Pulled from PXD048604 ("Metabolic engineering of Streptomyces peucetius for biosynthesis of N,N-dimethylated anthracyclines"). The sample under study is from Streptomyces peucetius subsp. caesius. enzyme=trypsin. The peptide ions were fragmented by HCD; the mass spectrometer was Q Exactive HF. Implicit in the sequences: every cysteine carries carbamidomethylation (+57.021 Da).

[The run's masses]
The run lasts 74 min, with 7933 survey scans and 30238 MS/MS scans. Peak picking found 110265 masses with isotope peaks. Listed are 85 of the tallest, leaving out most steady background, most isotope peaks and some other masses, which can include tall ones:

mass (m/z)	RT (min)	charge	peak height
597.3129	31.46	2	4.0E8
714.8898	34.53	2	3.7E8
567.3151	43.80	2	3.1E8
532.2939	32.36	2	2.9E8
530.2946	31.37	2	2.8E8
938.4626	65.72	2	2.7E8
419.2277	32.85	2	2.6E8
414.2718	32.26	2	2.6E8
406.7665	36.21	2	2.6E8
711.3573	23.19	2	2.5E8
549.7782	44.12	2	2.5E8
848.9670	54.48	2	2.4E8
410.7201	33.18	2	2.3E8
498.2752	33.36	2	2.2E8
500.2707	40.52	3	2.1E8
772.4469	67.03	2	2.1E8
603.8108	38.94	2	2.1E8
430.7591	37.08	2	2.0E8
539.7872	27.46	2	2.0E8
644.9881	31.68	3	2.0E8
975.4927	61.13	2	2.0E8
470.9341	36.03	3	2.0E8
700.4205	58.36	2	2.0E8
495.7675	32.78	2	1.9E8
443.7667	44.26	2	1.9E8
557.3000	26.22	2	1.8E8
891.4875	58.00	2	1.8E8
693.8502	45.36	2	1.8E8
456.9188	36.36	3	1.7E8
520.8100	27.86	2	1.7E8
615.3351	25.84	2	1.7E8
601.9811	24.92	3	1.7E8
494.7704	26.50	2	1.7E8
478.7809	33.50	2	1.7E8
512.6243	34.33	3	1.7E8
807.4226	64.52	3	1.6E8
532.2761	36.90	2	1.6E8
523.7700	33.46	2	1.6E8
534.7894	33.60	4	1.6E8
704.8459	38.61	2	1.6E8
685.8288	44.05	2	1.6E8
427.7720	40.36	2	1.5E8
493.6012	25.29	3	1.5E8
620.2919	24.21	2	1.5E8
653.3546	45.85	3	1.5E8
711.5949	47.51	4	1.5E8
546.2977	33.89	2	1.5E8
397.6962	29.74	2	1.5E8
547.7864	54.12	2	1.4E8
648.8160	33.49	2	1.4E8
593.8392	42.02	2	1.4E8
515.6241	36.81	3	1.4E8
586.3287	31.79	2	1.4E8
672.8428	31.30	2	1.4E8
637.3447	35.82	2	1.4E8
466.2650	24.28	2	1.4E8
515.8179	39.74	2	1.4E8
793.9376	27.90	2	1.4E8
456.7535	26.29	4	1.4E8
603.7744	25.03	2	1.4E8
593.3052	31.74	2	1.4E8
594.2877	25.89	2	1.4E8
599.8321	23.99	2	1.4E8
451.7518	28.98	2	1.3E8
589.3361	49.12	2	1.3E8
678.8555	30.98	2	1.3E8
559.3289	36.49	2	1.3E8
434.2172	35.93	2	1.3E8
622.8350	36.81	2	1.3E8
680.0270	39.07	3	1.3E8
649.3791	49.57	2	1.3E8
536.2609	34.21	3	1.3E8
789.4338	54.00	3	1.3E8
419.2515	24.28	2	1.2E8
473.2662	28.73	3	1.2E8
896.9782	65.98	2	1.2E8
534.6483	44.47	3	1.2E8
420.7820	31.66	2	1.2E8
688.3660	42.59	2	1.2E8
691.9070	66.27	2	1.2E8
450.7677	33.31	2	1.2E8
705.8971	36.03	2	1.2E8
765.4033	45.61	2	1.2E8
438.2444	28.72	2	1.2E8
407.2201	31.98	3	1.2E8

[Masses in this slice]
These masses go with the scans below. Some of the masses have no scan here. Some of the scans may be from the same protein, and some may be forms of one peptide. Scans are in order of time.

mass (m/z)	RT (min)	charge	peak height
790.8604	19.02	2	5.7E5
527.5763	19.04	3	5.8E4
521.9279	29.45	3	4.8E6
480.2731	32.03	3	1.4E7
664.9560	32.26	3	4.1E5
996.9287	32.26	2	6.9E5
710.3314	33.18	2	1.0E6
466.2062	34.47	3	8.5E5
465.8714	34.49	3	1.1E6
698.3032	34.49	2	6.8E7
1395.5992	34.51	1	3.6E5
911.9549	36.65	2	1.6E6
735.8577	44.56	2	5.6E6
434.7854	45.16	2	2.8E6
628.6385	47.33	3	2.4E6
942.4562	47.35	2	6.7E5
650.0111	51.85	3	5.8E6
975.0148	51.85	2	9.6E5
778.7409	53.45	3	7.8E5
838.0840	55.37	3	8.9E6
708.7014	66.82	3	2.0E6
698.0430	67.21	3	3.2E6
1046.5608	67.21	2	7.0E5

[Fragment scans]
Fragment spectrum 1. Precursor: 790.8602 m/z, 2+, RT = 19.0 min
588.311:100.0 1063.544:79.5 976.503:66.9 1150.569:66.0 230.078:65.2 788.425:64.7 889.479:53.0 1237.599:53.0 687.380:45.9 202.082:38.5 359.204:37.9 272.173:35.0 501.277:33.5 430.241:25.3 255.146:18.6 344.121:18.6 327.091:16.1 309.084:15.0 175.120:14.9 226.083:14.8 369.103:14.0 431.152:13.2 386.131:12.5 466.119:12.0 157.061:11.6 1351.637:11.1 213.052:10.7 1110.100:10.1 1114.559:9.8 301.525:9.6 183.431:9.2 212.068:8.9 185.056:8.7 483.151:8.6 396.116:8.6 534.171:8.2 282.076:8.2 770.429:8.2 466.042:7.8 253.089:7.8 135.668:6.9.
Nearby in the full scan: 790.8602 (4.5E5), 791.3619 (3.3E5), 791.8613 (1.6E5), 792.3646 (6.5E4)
Ranking:
1. NDNSSSSTTVSAASPR, probability 99%
Peaks accounted for: y1 +R (175.120), y2 +P (272.173), y3 +S (359.204), y4 +A (430.241), y5 +A (501.277), y6 +S (588.311), y7 +V (687.380), y8 +T (788.425), y9 +T (889.479), y10 +S (976.503), y11 +S (1063.544), y12 +S (1150.569), y13 +S (1237.599), y14 +N (1351.637), b2 +ND (230.078), b3 +N (344.121), b4 +S (431.152), y2-NH3 (255.146), b2-H2O (212.068), b2-NH3 (213.052), b3-NH3 (327.091), a2 (202.082)

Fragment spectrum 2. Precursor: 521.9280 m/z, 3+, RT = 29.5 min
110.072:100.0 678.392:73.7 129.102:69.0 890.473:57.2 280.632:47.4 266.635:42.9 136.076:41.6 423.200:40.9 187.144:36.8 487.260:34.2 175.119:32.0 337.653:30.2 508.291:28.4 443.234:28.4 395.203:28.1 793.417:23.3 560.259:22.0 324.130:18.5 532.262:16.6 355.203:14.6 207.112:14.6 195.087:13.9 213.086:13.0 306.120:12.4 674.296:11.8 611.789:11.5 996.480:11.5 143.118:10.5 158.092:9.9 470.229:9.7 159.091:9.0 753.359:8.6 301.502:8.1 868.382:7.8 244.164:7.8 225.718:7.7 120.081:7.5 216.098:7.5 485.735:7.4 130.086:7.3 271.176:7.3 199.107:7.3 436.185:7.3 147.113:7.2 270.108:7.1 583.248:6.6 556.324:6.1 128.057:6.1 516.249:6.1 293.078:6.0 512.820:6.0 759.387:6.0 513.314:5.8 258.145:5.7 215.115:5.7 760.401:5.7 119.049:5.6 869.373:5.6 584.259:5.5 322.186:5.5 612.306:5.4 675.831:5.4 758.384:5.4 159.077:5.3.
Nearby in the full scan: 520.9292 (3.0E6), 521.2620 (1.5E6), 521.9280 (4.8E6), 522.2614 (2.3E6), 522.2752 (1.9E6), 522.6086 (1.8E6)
Ranking:
1. HGEVHNPDGILYGR, probability 99%
Peaks accounted for: y1 +R (175.119), y3 +YG (395.203), y4 +L (508.291), y6 +GI (678.392), y7 +D (793.417), y8 +P (890.473), b2 +HG (195.087), b3 +E (324.130), b4 +V (423.200), b5 +H (560.259), b5^2 (280.632), b6 +N (674.296), b6^2 (337.653), y1-NH3 (158.092), y2-NH3 (215.115), y11-NH3^2 (612.306), b3-H2O (306.120), a5 (532.262), precursor-NH3^3 (516.249), internal PD (213.086), internal PDG (270.108), immonium H (110.072), immonium Y (136.076)

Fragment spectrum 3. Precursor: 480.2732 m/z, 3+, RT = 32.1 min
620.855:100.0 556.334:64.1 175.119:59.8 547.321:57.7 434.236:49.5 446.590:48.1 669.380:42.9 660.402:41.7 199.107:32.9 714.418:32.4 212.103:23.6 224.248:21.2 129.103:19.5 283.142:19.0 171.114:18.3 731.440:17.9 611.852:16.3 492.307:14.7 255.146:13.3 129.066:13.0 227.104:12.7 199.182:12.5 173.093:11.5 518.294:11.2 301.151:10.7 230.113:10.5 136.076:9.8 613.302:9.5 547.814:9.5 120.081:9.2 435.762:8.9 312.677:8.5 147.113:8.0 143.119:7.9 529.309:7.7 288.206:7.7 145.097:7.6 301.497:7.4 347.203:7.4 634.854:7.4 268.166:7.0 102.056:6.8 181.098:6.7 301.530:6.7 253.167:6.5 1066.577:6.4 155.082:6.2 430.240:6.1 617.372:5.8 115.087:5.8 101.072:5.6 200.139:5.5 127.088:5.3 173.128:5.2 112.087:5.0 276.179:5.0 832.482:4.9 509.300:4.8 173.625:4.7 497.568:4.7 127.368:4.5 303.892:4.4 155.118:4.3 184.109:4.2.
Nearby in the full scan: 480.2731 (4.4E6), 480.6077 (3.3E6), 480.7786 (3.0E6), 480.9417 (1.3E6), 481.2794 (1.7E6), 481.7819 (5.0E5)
Ranking:
1. TPEQLRPVTIER, probability 99%
From: Ribonuclease PH (rph, A0ABY6I996)
Peaks accounted for: y1 +R (175.119), y4 +TIE (518.294), y6 +PV (714.418), y7^2 +R (435.762), y8^2 +L (492.307), y9^2 +Q (556.334), y10^2 +E (620.855), y11^2 +P (669.380), y11^3 (446.590), b2 +TP (199.107), y9-H2O^2 (547.321), y9-NH3^2 (547.814), y10-H2O^2 (611.852), b2-H2O (181.098), a2 (171.114), internal PE (227.104), immonium Q (101.072), immonium E (102.056), immonium R-NH3 (112.087)
Further peaks fit a co-eluting peptide: GATALLSTAR (2+), giving b2 (129.066), b3 (230.113), b4 (301.151), y3 (347.203), y4 (434.236), y6 (660.402), y7 (731.440)

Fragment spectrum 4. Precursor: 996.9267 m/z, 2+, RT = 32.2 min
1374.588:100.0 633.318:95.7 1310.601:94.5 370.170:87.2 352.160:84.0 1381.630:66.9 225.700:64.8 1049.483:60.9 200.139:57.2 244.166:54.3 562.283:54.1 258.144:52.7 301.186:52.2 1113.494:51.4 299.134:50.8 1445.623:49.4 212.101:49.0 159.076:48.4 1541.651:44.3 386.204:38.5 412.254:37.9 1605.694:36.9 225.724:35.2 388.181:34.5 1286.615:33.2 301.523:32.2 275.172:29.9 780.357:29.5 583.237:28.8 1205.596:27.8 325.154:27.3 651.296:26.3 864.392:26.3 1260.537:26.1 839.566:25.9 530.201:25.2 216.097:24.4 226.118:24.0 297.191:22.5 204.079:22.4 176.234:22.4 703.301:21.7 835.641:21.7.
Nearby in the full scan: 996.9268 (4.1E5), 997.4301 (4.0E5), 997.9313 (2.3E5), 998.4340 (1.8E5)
Ranking:
1. SAGTACAGGFTMTM(+15.99)AGTEQK, probability 85%
2. SAGTACAGGFTM(+15.99)TMAGTEQK, probability 15%
Peaks accounted for, taking the likeliest candidate: y2 +QK (275.172), y5 +GTE (562.283), y6 +A (633.318), y7 +M(+15.99) (780.357), y10 +TMT (1113.494), y11 +F (1260.537), y13 +GG (1374.588), y14 +A (1445.623), y15 +C (1605.694), b2 +SA (159.076), b3 +G (216.097), b5 +TA (388.181), y2-NH3 (258.144), y3-H2O (386.204), y8-NH3 (864.392), y13-CH4SO (1310.601), y14-CH4SO (1381.630), b4-H2O (299.134), b5-H2O (370.170), b6-H2O (530.201)

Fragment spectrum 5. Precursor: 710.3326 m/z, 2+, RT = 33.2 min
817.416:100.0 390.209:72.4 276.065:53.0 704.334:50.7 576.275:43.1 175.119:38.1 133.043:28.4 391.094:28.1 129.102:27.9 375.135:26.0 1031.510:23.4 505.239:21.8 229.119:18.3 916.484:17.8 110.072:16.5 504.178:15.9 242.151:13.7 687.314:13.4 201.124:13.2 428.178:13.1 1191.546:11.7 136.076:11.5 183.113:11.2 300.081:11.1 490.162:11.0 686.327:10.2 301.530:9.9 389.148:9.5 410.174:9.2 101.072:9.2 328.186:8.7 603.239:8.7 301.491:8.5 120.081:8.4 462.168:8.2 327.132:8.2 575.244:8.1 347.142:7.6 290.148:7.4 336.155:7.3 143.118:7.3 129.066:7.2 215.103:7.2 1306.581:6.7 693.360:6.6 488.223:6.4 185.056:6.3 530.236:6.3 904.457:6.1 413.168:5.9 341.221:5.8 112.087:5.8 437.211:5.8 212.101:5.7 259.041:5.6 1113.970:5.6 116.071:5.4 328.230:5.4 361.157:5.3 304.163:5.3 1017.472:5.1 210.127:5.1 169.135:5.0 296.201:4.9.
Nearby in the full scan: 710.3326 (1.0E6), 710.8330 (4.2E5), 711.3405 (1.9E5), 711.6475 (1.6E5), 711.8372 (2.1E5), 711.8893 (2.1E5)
Ranking:
1. LDCDVLQADGGTR, probability 99%
From: Ribonuclease PH (rph, A0ABY6I996)
Peaks accounted for: y1 +R (175.119), y4 +GGT (390.209), y5 +D (505.239), y6 +A (576.275), y7 +Q (704.334), y8 +L (817.416), y9 +V (916.484), y10 +D (1031.510), y11 +C (1191.546), y12 +D (1306.581), b2 +LD (229.119), b3 +C (389.148), b4 +D (504.178), b5 +V (603.239), y7-H2O (686.327), y7-NH3 (687.314), a2 (201.124), a3 (361.157), internal DV (215.103), internal LQ (242.151), internal DC (276.065), internal DVL (328.186), internal VLQ (341.221), internal CDV (375.135), internal DCD (391.094), internal DCDV (490.162), immonium Q (101.072), immonium R-NH3 (112.087), immonium C(cam) (133.043)

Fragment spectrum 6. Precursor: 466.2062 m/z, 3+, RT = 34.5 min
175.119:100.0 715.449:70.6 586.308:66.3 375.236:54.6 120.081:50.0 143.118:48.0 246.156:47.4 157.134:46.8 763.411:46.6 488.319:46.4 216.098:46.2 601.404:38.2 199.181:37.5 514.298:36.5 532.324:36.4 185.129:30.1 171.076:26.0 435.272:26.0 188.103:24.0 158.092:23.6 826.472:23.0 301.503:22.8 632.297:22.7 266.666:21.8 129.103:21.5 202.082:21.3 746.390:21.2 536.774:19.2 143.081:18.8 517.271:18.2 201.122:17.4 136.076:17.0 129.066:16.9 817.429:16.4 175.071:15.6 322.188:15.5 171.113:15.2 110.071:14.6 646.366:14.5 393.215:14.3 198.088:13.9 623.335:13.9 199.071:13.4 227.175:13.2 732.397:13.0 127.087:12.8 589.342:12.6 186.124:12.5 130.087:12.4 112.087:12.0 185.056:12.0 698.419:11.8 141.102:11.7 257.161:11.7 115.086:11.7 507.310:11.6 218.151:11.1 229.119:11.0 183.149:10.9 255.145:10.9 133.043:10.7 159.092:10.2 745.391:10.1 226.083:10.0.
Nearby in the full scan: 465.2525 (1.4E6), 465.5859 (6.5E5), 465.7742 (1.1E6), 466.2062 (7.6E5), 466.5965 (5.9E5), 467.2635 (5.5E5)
Ranking:
1. DSCQGDSGGPLFR selected as M+1, probability 99%
Peaks accounted for: y1 +R (175.119), y2 +F (322.188), y3 +L (435.272), y4 +P (532.324), y4^2 (266.666), y5 +G (589.342), y6 +G (646.366), y1-NH3 (158.092), b2-H2O (185.056), a2 (175.071), internal SGG (202.082), immonium R-NH3 (112.087), immonium F (120.081), immonium C(cam) (133.043)

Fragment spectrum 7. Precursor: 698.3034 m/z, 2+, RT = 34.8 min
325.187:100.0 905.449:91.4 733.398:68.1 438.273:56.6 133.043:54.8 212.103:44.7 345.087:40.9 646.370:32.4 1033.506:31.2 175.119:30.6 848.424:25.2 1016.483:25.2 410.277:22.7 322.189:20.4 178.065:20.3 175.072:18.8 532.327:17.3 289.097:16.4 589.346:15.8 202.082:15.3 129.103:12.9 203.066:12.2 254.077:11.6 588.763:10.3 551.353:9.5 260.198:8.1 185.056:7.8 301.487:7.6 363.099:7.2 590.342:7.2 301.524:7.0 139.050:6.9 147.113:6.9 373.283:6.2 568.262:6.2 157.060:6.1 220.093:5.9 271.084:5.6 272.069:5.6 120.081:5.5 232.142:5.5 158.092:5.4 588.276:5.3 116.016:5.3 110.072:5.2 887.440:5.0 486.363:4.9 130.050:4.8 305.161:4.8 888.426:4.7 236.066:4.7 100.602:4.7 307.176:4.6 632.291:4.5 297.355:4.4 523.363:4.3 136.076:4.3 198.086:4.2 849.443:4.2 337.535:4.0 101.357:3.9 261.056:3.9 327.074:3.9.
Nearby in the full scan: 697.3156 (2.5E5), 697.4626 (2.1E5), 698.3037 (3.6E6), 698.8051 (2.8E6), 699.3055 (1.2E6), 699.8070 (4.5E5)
Ranking:
1. DSCQGDSGGPLFR, probability 99%
Peaks accounted for: y1 +R (175.119), y2 +F (322.189), y4 +PL (532.327), y5 +G (589.346), y6 +G (646.370), y7 +S (733.398), y8 +D (848.424), y9 +G (905.449), y10 +Q (1033.506), b2 +DS (203.066), b3 +C (363.099), y1-NH3 (158.092), y2-NH3 (305.161), y9-H2O (887.440), y9-NH3 (888.426), y10-NH3 (1016.483), y11-H2O^2 (588.276), y11-NH3^2 (588.763), b2-H2O (185.056), b3-H2O (345.087), a2 (175.072), internal SGG (202.082), internal GGP (212.103), internal CQ (289.097), internal GGPL (325.187), immonium F (120.081), immonium C(cam) (133.043)

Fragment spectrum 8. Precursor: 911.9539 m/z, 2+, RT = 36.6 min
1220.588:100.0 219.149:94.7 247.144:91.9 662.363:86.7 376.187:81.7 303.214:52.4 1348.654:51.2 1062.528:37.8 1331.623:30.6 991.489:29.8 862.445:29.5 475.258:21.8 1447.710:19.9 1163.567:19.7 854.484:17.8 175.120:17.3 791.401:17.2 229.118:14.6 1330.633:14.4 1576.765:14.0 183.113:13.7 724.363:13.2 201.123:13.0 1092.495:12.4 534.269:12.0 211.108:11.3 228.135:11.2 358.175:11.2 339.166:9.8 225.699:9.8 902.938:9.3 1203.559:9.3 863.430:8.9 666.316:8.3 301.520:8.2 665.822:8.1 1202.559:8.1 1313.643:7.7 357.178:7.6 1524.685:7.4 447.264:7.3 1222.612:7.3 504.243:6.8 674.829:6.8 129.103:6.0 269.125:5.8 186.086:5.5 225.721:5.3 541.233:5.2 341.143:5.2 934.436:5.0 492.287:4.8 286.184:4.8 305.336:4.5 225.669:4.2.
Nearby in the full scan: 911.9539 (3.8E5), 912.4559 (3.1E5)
Ranking:
1. FVEVQGTAEAEPFDRK, probability 99%
From: Ribonuclease PH (rph, A0ABY6I996)
Peaks accounted for: y2 +RK (303.214), y5 +PFD (662.363), y6 +E (791.401), y7 +A (862.445), y8 +E (991.489), y9 +A (1062.528), y10 +T (1163.567), y11 +G (1220.588), y12 +Q (1348.654), y12^2 (674.829), y13 +V (1447.710), y13^2 (724.363), y14 +E (1576.765), b2 +FV (247.144), b3 +E (376.187), b4 +V (475.258), y1-H2O (129.103), y2-NH3 (286.184), y11-NH3 (1203.559), y12-H2O (1330.633), y12-NH3 (1331.623), y12-H2O^2 (665.822), y12-NH3^2 (666.316), b3-H2O (358.175), a2 (219.149), a4 (447.264), precursor-H2O^2 (902.938), internal QG (186.086), internal VE-CO (201.123), internal VE-H2O (211.108), internal VQ (228.135), internal VE (229.118), internal EVQ-H2O (339.166), internal EVQ (357.178)

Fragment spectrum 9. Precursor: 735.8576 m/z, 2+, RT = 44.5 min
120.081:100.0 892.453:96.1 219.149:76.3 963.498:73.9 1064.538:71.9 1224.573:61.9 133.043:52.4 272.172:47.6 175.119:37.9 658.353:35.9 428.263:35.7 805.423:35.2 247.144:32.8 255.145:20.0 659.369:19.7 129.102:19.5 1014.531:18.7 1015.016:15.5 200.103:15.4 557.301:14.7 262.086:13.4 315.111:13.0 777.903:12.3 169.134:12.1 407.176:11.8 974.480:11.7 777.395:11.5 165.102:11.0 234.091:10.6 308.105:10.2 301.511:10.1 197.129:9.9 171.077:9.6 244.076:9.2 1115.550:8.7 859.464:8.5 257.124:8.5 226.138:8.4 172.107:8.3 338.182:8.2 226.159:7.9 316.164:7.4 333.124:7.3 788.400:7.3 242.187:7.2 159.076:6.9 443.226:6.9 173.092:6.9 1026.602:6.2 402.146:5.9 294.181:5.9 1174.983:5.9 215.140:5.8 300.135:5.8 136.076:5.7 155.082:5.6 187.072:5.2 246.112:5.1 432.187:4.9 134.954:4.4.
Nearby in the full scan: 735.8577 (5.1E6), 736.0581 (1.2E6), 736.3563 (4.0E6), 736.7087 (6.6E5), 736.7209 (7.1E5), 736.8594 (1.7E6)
Ranking:
1. VFCTASFTEGVPR, probability 99%
From: Ribonuclease PH (rph, A0ABY6I996)
Peaks accounted for: y1 +R (175.119), y2 +P (272.172), y4 +GV (428.263), y5 +E (557.301), y6 +T (658.353), y7 +F (805.423), y8 +S (892.453), y9 +A (963.498), y10 +T (1064.538), y11 +C (1224.573), b2 +VF (247.144), b3 +C (407.176), y2-NH3 (255.145), y7-NH3 (788.400), a2 (219.149), internal TA-H2O (155.082), internal AS (159.076), internal VP-CO (169.134), internal TA (173.092), internal EG (187.072), internal VP (197.129), internal CT-CO (234.091), internal CT-H2O (244.076), internal CT (262.086), internal FC (308.105), internal CTA-H2O (315.111), internal CTA (333.124), immonium F (120.081), immonium C(cam) (133.043)

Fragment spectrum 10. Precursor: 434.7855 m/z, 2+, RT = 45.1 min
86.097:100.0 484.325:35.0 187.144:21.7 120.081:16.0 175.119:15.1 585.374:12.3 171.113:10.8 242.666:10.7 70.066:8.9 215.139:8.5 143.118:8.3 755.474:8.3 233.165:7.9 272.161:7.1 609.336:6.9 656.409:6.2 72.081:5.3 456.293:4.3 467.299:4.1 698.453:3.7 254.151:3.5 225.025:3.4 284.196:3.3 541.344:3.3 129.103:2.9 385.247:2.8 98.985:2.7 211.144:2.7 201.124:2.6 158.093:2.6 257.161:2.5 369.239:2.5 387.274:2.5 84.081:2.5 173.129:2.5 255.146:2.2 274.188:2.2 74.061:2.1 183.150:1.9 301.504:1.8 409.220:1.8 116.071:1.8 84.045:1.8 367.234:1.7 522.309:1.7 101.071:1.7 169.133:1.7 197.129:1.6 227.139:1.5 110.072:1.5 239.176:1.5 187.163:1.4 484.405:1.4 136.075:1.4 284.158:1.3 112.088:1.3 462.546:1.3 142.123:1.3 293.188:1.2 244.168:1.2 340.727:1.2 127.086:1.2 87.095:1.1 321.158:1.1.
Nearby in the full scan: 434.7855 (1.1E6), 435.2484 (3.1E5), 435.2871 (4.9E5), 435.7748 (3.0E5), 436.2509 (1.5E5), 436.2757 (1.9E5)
Ranking:
1. LGLTPLVR, probability 99%
Peaks accounted for: y1 +R (175.119), y2 +V (274.188), y3 +L (387.274), y4 +P (484.325), y4^2 (242.666), y5 +T (585.374), y5^2 (293.188), y6 +L (698.453), y7 +G (755.474), b2 +LG (171.113), b3 +L (284.196), b4 +T (385.247), y1-NH3 (158.093), y2-NH3 (257.161), y4-NH3 (467.299), y6-H2O^2 (340.727), y7-H2O^2 (369.239), b4-H2O (367.234), a2 (143.118), internal PL-CO (183.150), internal LT-CO (187.144), internal LT-H2O (197.129), internal PL (211.144), internal LT (215.139), internal GLT-H2O (254.151), internal GLT (272.161), immonium P (70.066), immonium V (72.081), immonium T (74.061), immonium L/I (86.097), immonium R-NH3 (112.088)

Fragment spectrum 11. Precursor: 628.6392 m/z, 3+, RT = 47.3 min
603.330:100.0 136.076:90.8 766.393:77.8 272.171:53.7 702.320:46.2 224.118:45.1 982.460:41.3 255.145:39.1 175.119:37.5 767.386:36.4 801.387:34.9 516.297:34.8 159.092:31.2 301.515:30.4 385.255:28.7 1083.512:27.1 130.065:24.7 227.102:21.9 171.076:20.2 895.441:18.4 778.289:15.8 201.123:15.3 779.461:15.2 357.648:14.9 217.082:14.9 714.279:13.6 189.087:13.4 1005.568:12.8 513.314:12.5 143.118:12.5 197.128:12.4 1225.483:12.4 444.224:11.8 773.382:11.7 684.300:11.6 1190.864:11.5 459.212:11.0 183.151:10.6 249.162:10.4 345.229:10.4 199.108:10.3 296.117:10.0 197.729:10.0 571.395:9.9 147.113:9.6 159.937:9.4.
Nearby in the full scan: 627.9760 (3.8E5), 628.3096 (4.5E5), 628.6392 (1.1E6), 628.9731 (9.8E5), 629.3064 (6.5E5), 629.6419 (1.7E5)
Ranking:
1. KGSGEGWVTSEYSMLPR, probability 99%
From: Ribonuclease PH (rph, A0ABY6I996)
Peaks accounted for: y1 +R (175.119), y2 +P (272.171), y3 +L (385.255), y4 +M (516.297), y5 +S (603.330), y6 +Y (766.393), y7 +E (895.441), y8 +S (982.460), y9 +T (1083.512), b5 (459.212), b7 +GW (702.320), b8 +V (801.387), b3-H2O (255.145), b7-H2O (684.300), internal TS-H2O (171.076), internal TS (189.087), internal VT (201.123), internal SE (217.082), internal GWVT (444.224), immonium Y (136.076), immonium W (159.092)

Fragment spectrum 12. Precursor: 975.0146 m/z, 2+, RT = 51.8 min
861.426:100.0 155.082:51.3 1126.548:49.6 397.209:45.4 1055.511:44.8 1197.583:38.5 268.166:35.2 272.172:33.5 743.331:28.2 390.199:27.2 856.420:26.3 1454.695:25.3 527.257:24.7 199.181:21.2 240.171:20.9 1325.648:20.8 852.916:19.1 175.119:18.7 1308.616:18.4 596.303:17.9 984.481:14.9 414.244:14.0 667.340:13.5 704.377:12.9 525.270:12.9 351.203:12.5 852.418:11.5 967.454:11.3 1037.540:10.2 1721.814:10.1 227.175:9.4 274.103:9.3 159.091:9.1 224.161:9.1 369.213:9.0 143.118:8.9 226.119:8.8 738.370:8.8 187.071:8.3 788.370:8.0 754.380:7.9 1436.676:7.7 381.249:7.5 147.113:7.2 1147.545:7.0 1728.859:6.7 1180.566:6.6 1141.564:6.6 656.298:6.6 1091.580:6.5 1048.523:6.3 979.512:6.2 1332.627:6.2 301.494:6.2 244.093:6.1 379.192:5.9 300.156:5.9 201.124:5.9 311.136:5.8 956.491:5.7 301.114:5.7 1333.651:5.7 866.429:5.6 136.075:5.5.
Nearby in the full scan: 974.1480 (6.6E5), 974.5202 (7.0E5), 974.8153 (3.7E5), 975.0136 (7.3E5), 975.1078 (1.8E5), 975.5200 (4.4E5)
Ranking:
1. LLPGIEQAAAQLSEHGGEK selected as M+1, probability 99%
Peaks accounted for: y1 +K (147.113), y4 +GGE (390.199), y5 +H (527.257), y6 +E (656.298), y7 +S (743.331), y8 +L (856.420), y9 +Q (984.481), y10 +A (1055.511), y11 +A (1126.548), y12 +A (1197.583), y13 +Q (1325.648), y14 +E (1454.695), y17^2 +PGI (861.426), b2 +LL (227.175), b4 +PG (381.249), y9-NH3 (967.454), y12-NH3 (1180.566), y13-NH3 (1308.616), y14-H2O (1436.676), y17-H2O^2 (852.418), y17-NH3^2 (852.916), a2 (199.181), internal PG (155.082), internal GE (187.071), internal LS (201.124), internal GGE (244.093), internal LPG (268.166), internal GIE (300.156), internal PGIE (397.209), internal PGIEQ (525.270), internal PGIEQA (596.303)

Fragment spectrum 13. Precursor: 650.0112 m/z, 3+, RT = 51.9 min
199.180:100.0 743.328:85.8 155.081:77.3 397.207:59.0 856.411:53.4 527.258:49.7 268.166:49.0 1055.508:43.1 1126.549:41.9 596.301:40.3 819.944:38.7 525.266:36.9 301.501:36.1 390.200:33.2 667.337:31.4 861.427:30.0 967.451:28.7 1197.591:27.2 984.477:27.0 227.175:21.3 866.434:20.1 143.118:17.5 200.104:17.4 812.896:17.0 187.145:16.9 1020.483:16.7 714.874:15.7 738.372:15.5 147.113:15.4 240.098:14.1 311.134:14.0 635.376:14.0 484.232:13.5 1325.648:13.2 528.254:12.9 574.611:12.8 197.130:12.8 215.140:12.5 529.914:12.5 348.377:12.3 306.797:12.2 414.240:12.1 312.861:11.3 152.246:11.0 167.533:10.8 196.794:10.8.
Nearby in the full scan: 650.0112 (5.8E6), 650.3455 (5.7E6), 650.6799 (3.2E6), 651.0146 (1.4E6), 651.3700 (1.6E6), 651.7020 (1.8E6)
Ranking:
1. LLPGIEQAAAQLSEHGGEK, probability 99%
Peaks accounted for: y1 +K (147.113), y4 +GGE (390.200), y5 +H (527.258), y7 +SE (743.328), y8 +L (856.411), y9 +Q (984.477), y10 +A (1055.508), y10^2 (528.254), y11 +A (1126.549), y12 +A (1197.591), y13 +Q (1325.648), y16^2 +GIE (812.896), y17^2 +P (861.427), b2 +LL (227.175), y9-NH3 (967.451), y9-NH3^2 (484.232), a2 (199.180), internal PG (155.081), internal QA (200.104), internal LPG (268.166), internal PGIE (397.207), internal PGIEQ (525.266), internal PGIEQA (596.301)

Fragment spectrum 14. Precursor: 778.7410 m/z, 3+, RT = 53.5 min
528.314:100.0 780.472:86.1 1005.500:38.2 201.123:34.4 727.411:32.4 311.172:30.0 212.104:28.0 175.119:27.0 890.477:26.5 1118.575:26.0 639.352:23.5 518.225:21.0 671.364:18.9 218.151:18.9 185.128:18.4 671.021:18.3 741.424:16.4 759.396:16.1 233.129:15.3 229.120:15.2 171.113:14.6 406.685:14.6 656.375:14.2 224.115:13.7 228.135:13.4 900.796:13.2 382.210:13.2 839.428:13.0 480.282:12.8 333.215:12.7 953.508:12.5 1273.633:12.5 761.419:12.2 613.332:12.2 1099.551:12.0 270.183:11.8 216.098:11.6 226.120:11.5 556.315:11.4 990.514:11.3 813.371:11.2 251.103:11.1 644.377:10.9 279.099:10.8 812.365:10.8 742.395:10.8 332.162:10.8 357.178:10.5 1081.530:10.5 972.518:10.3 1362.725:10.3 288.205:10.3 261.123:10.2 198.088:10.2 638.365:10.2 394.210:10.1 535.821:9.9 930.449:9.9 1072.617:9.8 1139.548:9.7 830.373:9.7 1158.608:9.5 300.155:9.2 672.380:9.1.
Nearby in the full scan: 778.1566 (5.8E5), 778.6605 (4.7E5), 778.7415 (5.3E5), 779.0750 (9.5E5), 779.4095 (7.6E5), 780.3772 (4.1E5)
Ranking:
1. LGVPYAADAGTTVIDYAQPNVAK, probability 90%
Peaks accounted for: y2 +AK (218.151), y5 +PNV (528.314), y6 +Q (656.375), y7 +A (727.411), y8 +Y (890.477), y9 +D (1005.500), y10 +I (1118.575), b2 +LG (171.113), b3 +V (270.183), b7 (672.380), y2-NH3 (201.123), y6-NH3 (639.352), b12-H2O (1099.551), a7 (644.377), internal PNV (311.172), internal PYA (332.162), internal PNVA (382.210), internal PYAAD (518.225)

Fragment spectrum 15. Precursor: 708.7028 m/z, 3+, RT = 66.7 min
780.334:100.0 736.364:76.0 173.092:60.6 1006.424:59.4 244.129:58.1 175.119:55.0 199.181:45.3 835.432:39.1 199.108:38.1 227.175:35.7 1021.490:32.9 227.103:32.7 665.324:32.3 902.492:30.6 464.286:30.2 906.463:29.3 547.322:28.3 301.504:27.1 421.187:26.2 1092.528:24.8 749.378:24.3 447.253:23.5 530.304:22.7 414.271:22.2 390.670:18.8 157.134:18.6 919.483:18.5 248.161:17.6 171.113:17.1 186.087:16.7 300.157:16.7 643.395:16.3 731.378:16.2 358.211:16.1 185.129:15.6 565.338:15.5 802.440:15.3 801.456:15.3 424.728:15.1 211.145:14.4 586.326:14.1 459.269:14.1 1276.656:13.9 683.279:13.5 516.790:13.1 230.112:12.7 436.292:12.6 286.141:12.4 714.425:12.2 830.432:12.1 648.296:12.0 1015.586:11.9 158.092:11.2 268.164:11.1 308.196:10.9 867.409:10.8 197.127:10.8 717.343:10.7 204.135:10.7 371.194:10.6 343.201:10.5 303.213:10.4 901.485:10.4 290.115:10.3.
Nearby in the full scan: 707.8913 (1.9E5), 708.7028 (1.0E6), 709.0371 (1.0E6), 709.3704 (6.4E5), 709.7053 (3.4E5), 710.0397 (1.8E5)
Ranking:
1. TAAITGAYVALADAVAW(+31.99)AQTK, probability 90%
From: Ribonuclease PH (rph, A0ABY6I996)
Peaks accounted for: y2 +TK (248.161), y4 +AQ (447.253), y5 +W(+31.99) (665.324), y6 +A (736.364), y7 +V (835.432), y8 +A (906.463), y9 +D (1021.490), y10 +A (1092.528), y12 +AL (1276.656), b2 +TA (173.092), b3 +A (244.129), b7 (586.326), b8 +Y (749.378), b10 +VA (919.483), y3-H2O (358.211), y5-NH3 (648.296), b8-H2O (731.378), b9-H2O (830.432), b10-H2O (901.485), internal TGA (230.112), internal DAV (286.141), internal LAD (300.157), internal ALAD (371.194)

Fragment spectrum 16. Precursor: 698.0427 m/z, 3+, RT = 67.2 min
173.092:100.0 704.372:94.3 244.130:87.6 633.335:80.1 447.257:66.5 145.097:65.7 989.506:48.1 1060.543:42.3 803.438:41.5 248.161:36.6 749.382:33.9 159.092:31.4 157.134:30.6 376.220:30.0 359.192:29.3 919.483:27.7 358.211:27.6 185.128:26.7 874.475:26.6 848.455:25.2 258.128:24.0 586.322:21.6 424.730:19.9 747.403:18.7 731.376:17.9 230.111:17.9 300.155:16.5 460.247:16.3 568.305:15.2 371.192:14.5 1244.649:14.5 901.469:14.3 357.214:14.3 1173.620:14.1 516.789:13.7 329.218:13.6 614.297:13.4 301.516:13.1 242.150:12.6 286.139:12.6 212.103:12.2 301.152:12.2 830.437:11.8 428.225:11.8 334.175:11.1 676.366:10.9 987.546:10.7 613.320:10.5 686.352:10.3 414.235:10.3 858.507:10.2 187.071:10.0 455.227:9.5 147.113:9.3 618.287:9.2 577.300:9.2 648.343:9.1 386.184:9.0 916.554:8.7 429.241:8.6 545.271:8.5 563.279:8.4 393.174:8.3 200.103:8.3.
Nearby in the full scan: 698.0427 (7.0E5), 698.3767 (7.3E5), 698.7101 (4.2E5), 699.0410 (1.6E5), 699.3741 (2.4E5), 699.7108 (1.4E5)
Compared with scan 15, this peptide measures about 31.98 Da lighter. Shared peaks include scan 15's b2, b3, b7, b8, b10, y2 and y4. Moved by the same mass: that scan's y5 to 633.335, y6 to 704.372, y7 to 803.438, y8 to 874.475, y9 to 989.506.
Ranking:
1. TAAITGAYVALADAVAWAQTK, probability 99%
From: Ribonuclease PH (rph, A0ABY6I996)
Peaks accounted for: y1 +K (147.113), y2 +T (248.161), y3 +Q (376.220), y4 +A (447.257), y5 +W (633.335), y6 +A (704.372), y7 +V (803.438), y8 +A (874.475), y9 +D (989.506), y10 +A (1060.543), y11 +L (1173.620), b2 +TA (173.092), b3 +A (244.130), b4 +I (357.214), b7 +TGA (586.322), b8 +Y (749.382), b9 +V (848.455), b10 +A (919.483), y3-H2O (358.211), y3-NH3 (359.192), y4-H2O (429.241), b7-H2O (568.305), b8-H2O (731.376), b9-H2O (830.437), a2 (145.097), a4 (329.218), internal AI-CO (157.134), internal AI (185.128), internal AD (187.071), internal AQ (200.103), internal AVA (242.150), internal DAV (286.139), internal LAD (300.155), internal AQT (301.152), internal AYV (334.175), internal ALAD (371.192), internal WAQ (386.184), internal TGAY (393.174), immonium W (159.092)

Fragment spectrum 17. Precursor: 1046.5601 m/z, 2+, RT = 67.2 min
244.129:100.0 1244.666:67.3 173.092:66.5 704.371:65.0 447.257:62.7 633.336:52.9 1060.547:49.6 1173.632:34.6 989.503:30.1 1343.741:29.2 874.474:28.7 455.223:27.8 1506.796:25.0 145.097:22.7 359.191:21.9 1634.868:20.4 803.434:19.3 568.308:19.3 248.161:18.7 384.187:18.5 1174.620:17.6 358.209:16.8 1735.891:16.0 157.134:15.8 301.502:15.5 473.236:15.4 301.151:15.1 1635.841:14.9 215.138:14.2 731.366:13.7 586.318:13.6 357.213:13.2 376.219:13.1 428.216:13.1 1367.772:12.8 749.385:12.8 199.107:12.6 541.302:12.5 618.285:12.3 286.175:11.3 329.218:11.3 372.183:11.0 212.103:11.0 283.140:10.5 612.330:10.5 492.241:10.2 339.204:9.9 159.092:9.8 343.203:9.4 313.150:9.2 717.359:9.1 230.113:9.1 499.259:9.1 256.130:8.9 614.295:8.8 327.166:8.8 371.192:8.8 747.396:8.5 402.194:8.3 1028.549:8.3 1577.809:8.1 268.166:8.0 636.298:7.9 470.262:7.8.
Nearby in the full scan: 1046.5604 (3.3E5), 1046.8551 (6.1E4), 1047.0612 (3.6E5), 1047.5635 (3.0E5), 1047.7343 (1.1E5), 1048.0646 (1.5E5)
Same neutral mass as scan 16, in a different charge state and at about the same time. Recurring here: that scan's y4, y5, y6, y7, y8, y9, y10 and y11.
Ranking:
1. TAAITGAYVALADAVAWAQTK, probability 99%
From: Ribonuclease PH (rph, A0ABY6I996)
Peaks accounted for: y2 +TK (248.161), y3 +Q (376.219), y4 +A (447.257), y5 +W (633.336), y6 +A (704.371), y7 +V (803.434), y8 +A (874.474), y9 +D (989.503), y10 +A (1060.547), y11 +L (1173.632), y12 +A (1244.666), y13 +V (1343.741), y14 +Y (1506.796), y16 +GA (1634.868), y17 +T (1735.891), b2 +TA (173.092), b3 +A (244.129), b4 +I (357.213), b7 +TGA (586.318), b8 +Y (749.385), y3-H2O (358.209), y3-NH3 (359.191), b4-H2O (339.204), b7-H2O (568.308), b8-H2O (731.366), a2 (145.097), a4 (329.218), internal QT-H2O (212.103), internal IT (215.138), internal QT (230.113), internal AIT-H2O (268.166), internal AQT-H2O (283.140), internal AIT (286.175), internal AQT (301.151), internal ALAD (371.192), immonium W (159.092)

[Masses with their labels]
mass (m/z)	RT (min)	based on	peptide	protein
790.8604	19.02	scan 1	NDNSSSSTTVSAASPR	-
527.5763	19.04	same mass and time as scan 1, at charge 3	NDNSSSSTTVSAASPR	-
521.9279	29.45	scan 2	HGEVHNPDGILYGR	-
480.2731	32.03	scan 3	TPEQLRPVTIER	rph
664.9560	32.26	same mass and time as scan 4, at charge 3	SAGTACAGGFTMTM(+15.99)AGTEQK (site uncertain)	-
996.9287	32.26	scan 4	SAGTACAGGFTMTM(+15.99)AGTEQK (site uncertain)	-
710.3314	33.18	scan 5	LDCDVLQADGGTR	rph
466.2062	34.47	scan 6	DSCQGDSGGPLFR selected as M+1	-
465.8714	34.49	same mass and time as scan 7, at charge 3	DSCQGDSGGPLFR	-
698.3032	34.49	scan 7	DSCQGDSGGPLFR	-
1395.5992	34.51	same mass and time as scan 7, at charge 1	DSCQGDSGGPLFR	-
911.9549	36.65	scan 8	FVEVQGTAEAEPFDRK	rph
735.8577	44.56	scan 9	VFCTASFTEGVPR	rph
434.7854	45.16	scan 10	LGLTPLVR	-
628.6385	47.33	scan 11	KGSGEGWVTSEYSMLPR	rph
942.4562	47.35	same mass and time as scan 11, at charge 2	KGSGEGWVTSEYSMLPR	rph
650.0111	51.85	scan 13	LLPGIEQAAAQLSEHGGEK	-
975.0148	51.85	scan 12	LLPGIEQAAAQLSEHGGEK selected as M+1	-
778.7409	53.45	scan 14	LGVPYAADAGTTVIDYAQPNVAK	-
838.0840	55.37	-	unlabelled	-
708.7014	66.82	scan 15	TAAITGAYVALADAVAW(+31.99)AQTK	rph
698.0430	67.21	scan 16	TAAITGAYVALADAVAWAQTK	rph
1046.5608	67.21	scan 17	TAAITGAYVALADAVAWAQTK	rph

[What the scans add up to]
- Scans 3, 5, 8, 9, 11, 15, 16 and 17: 6 peptides of Ribonuclease PH (rph, A0ABY6I996). These scans cover residues 8-19, 38-50, 53-69, 115-148 and 200-215 of its 244 residues.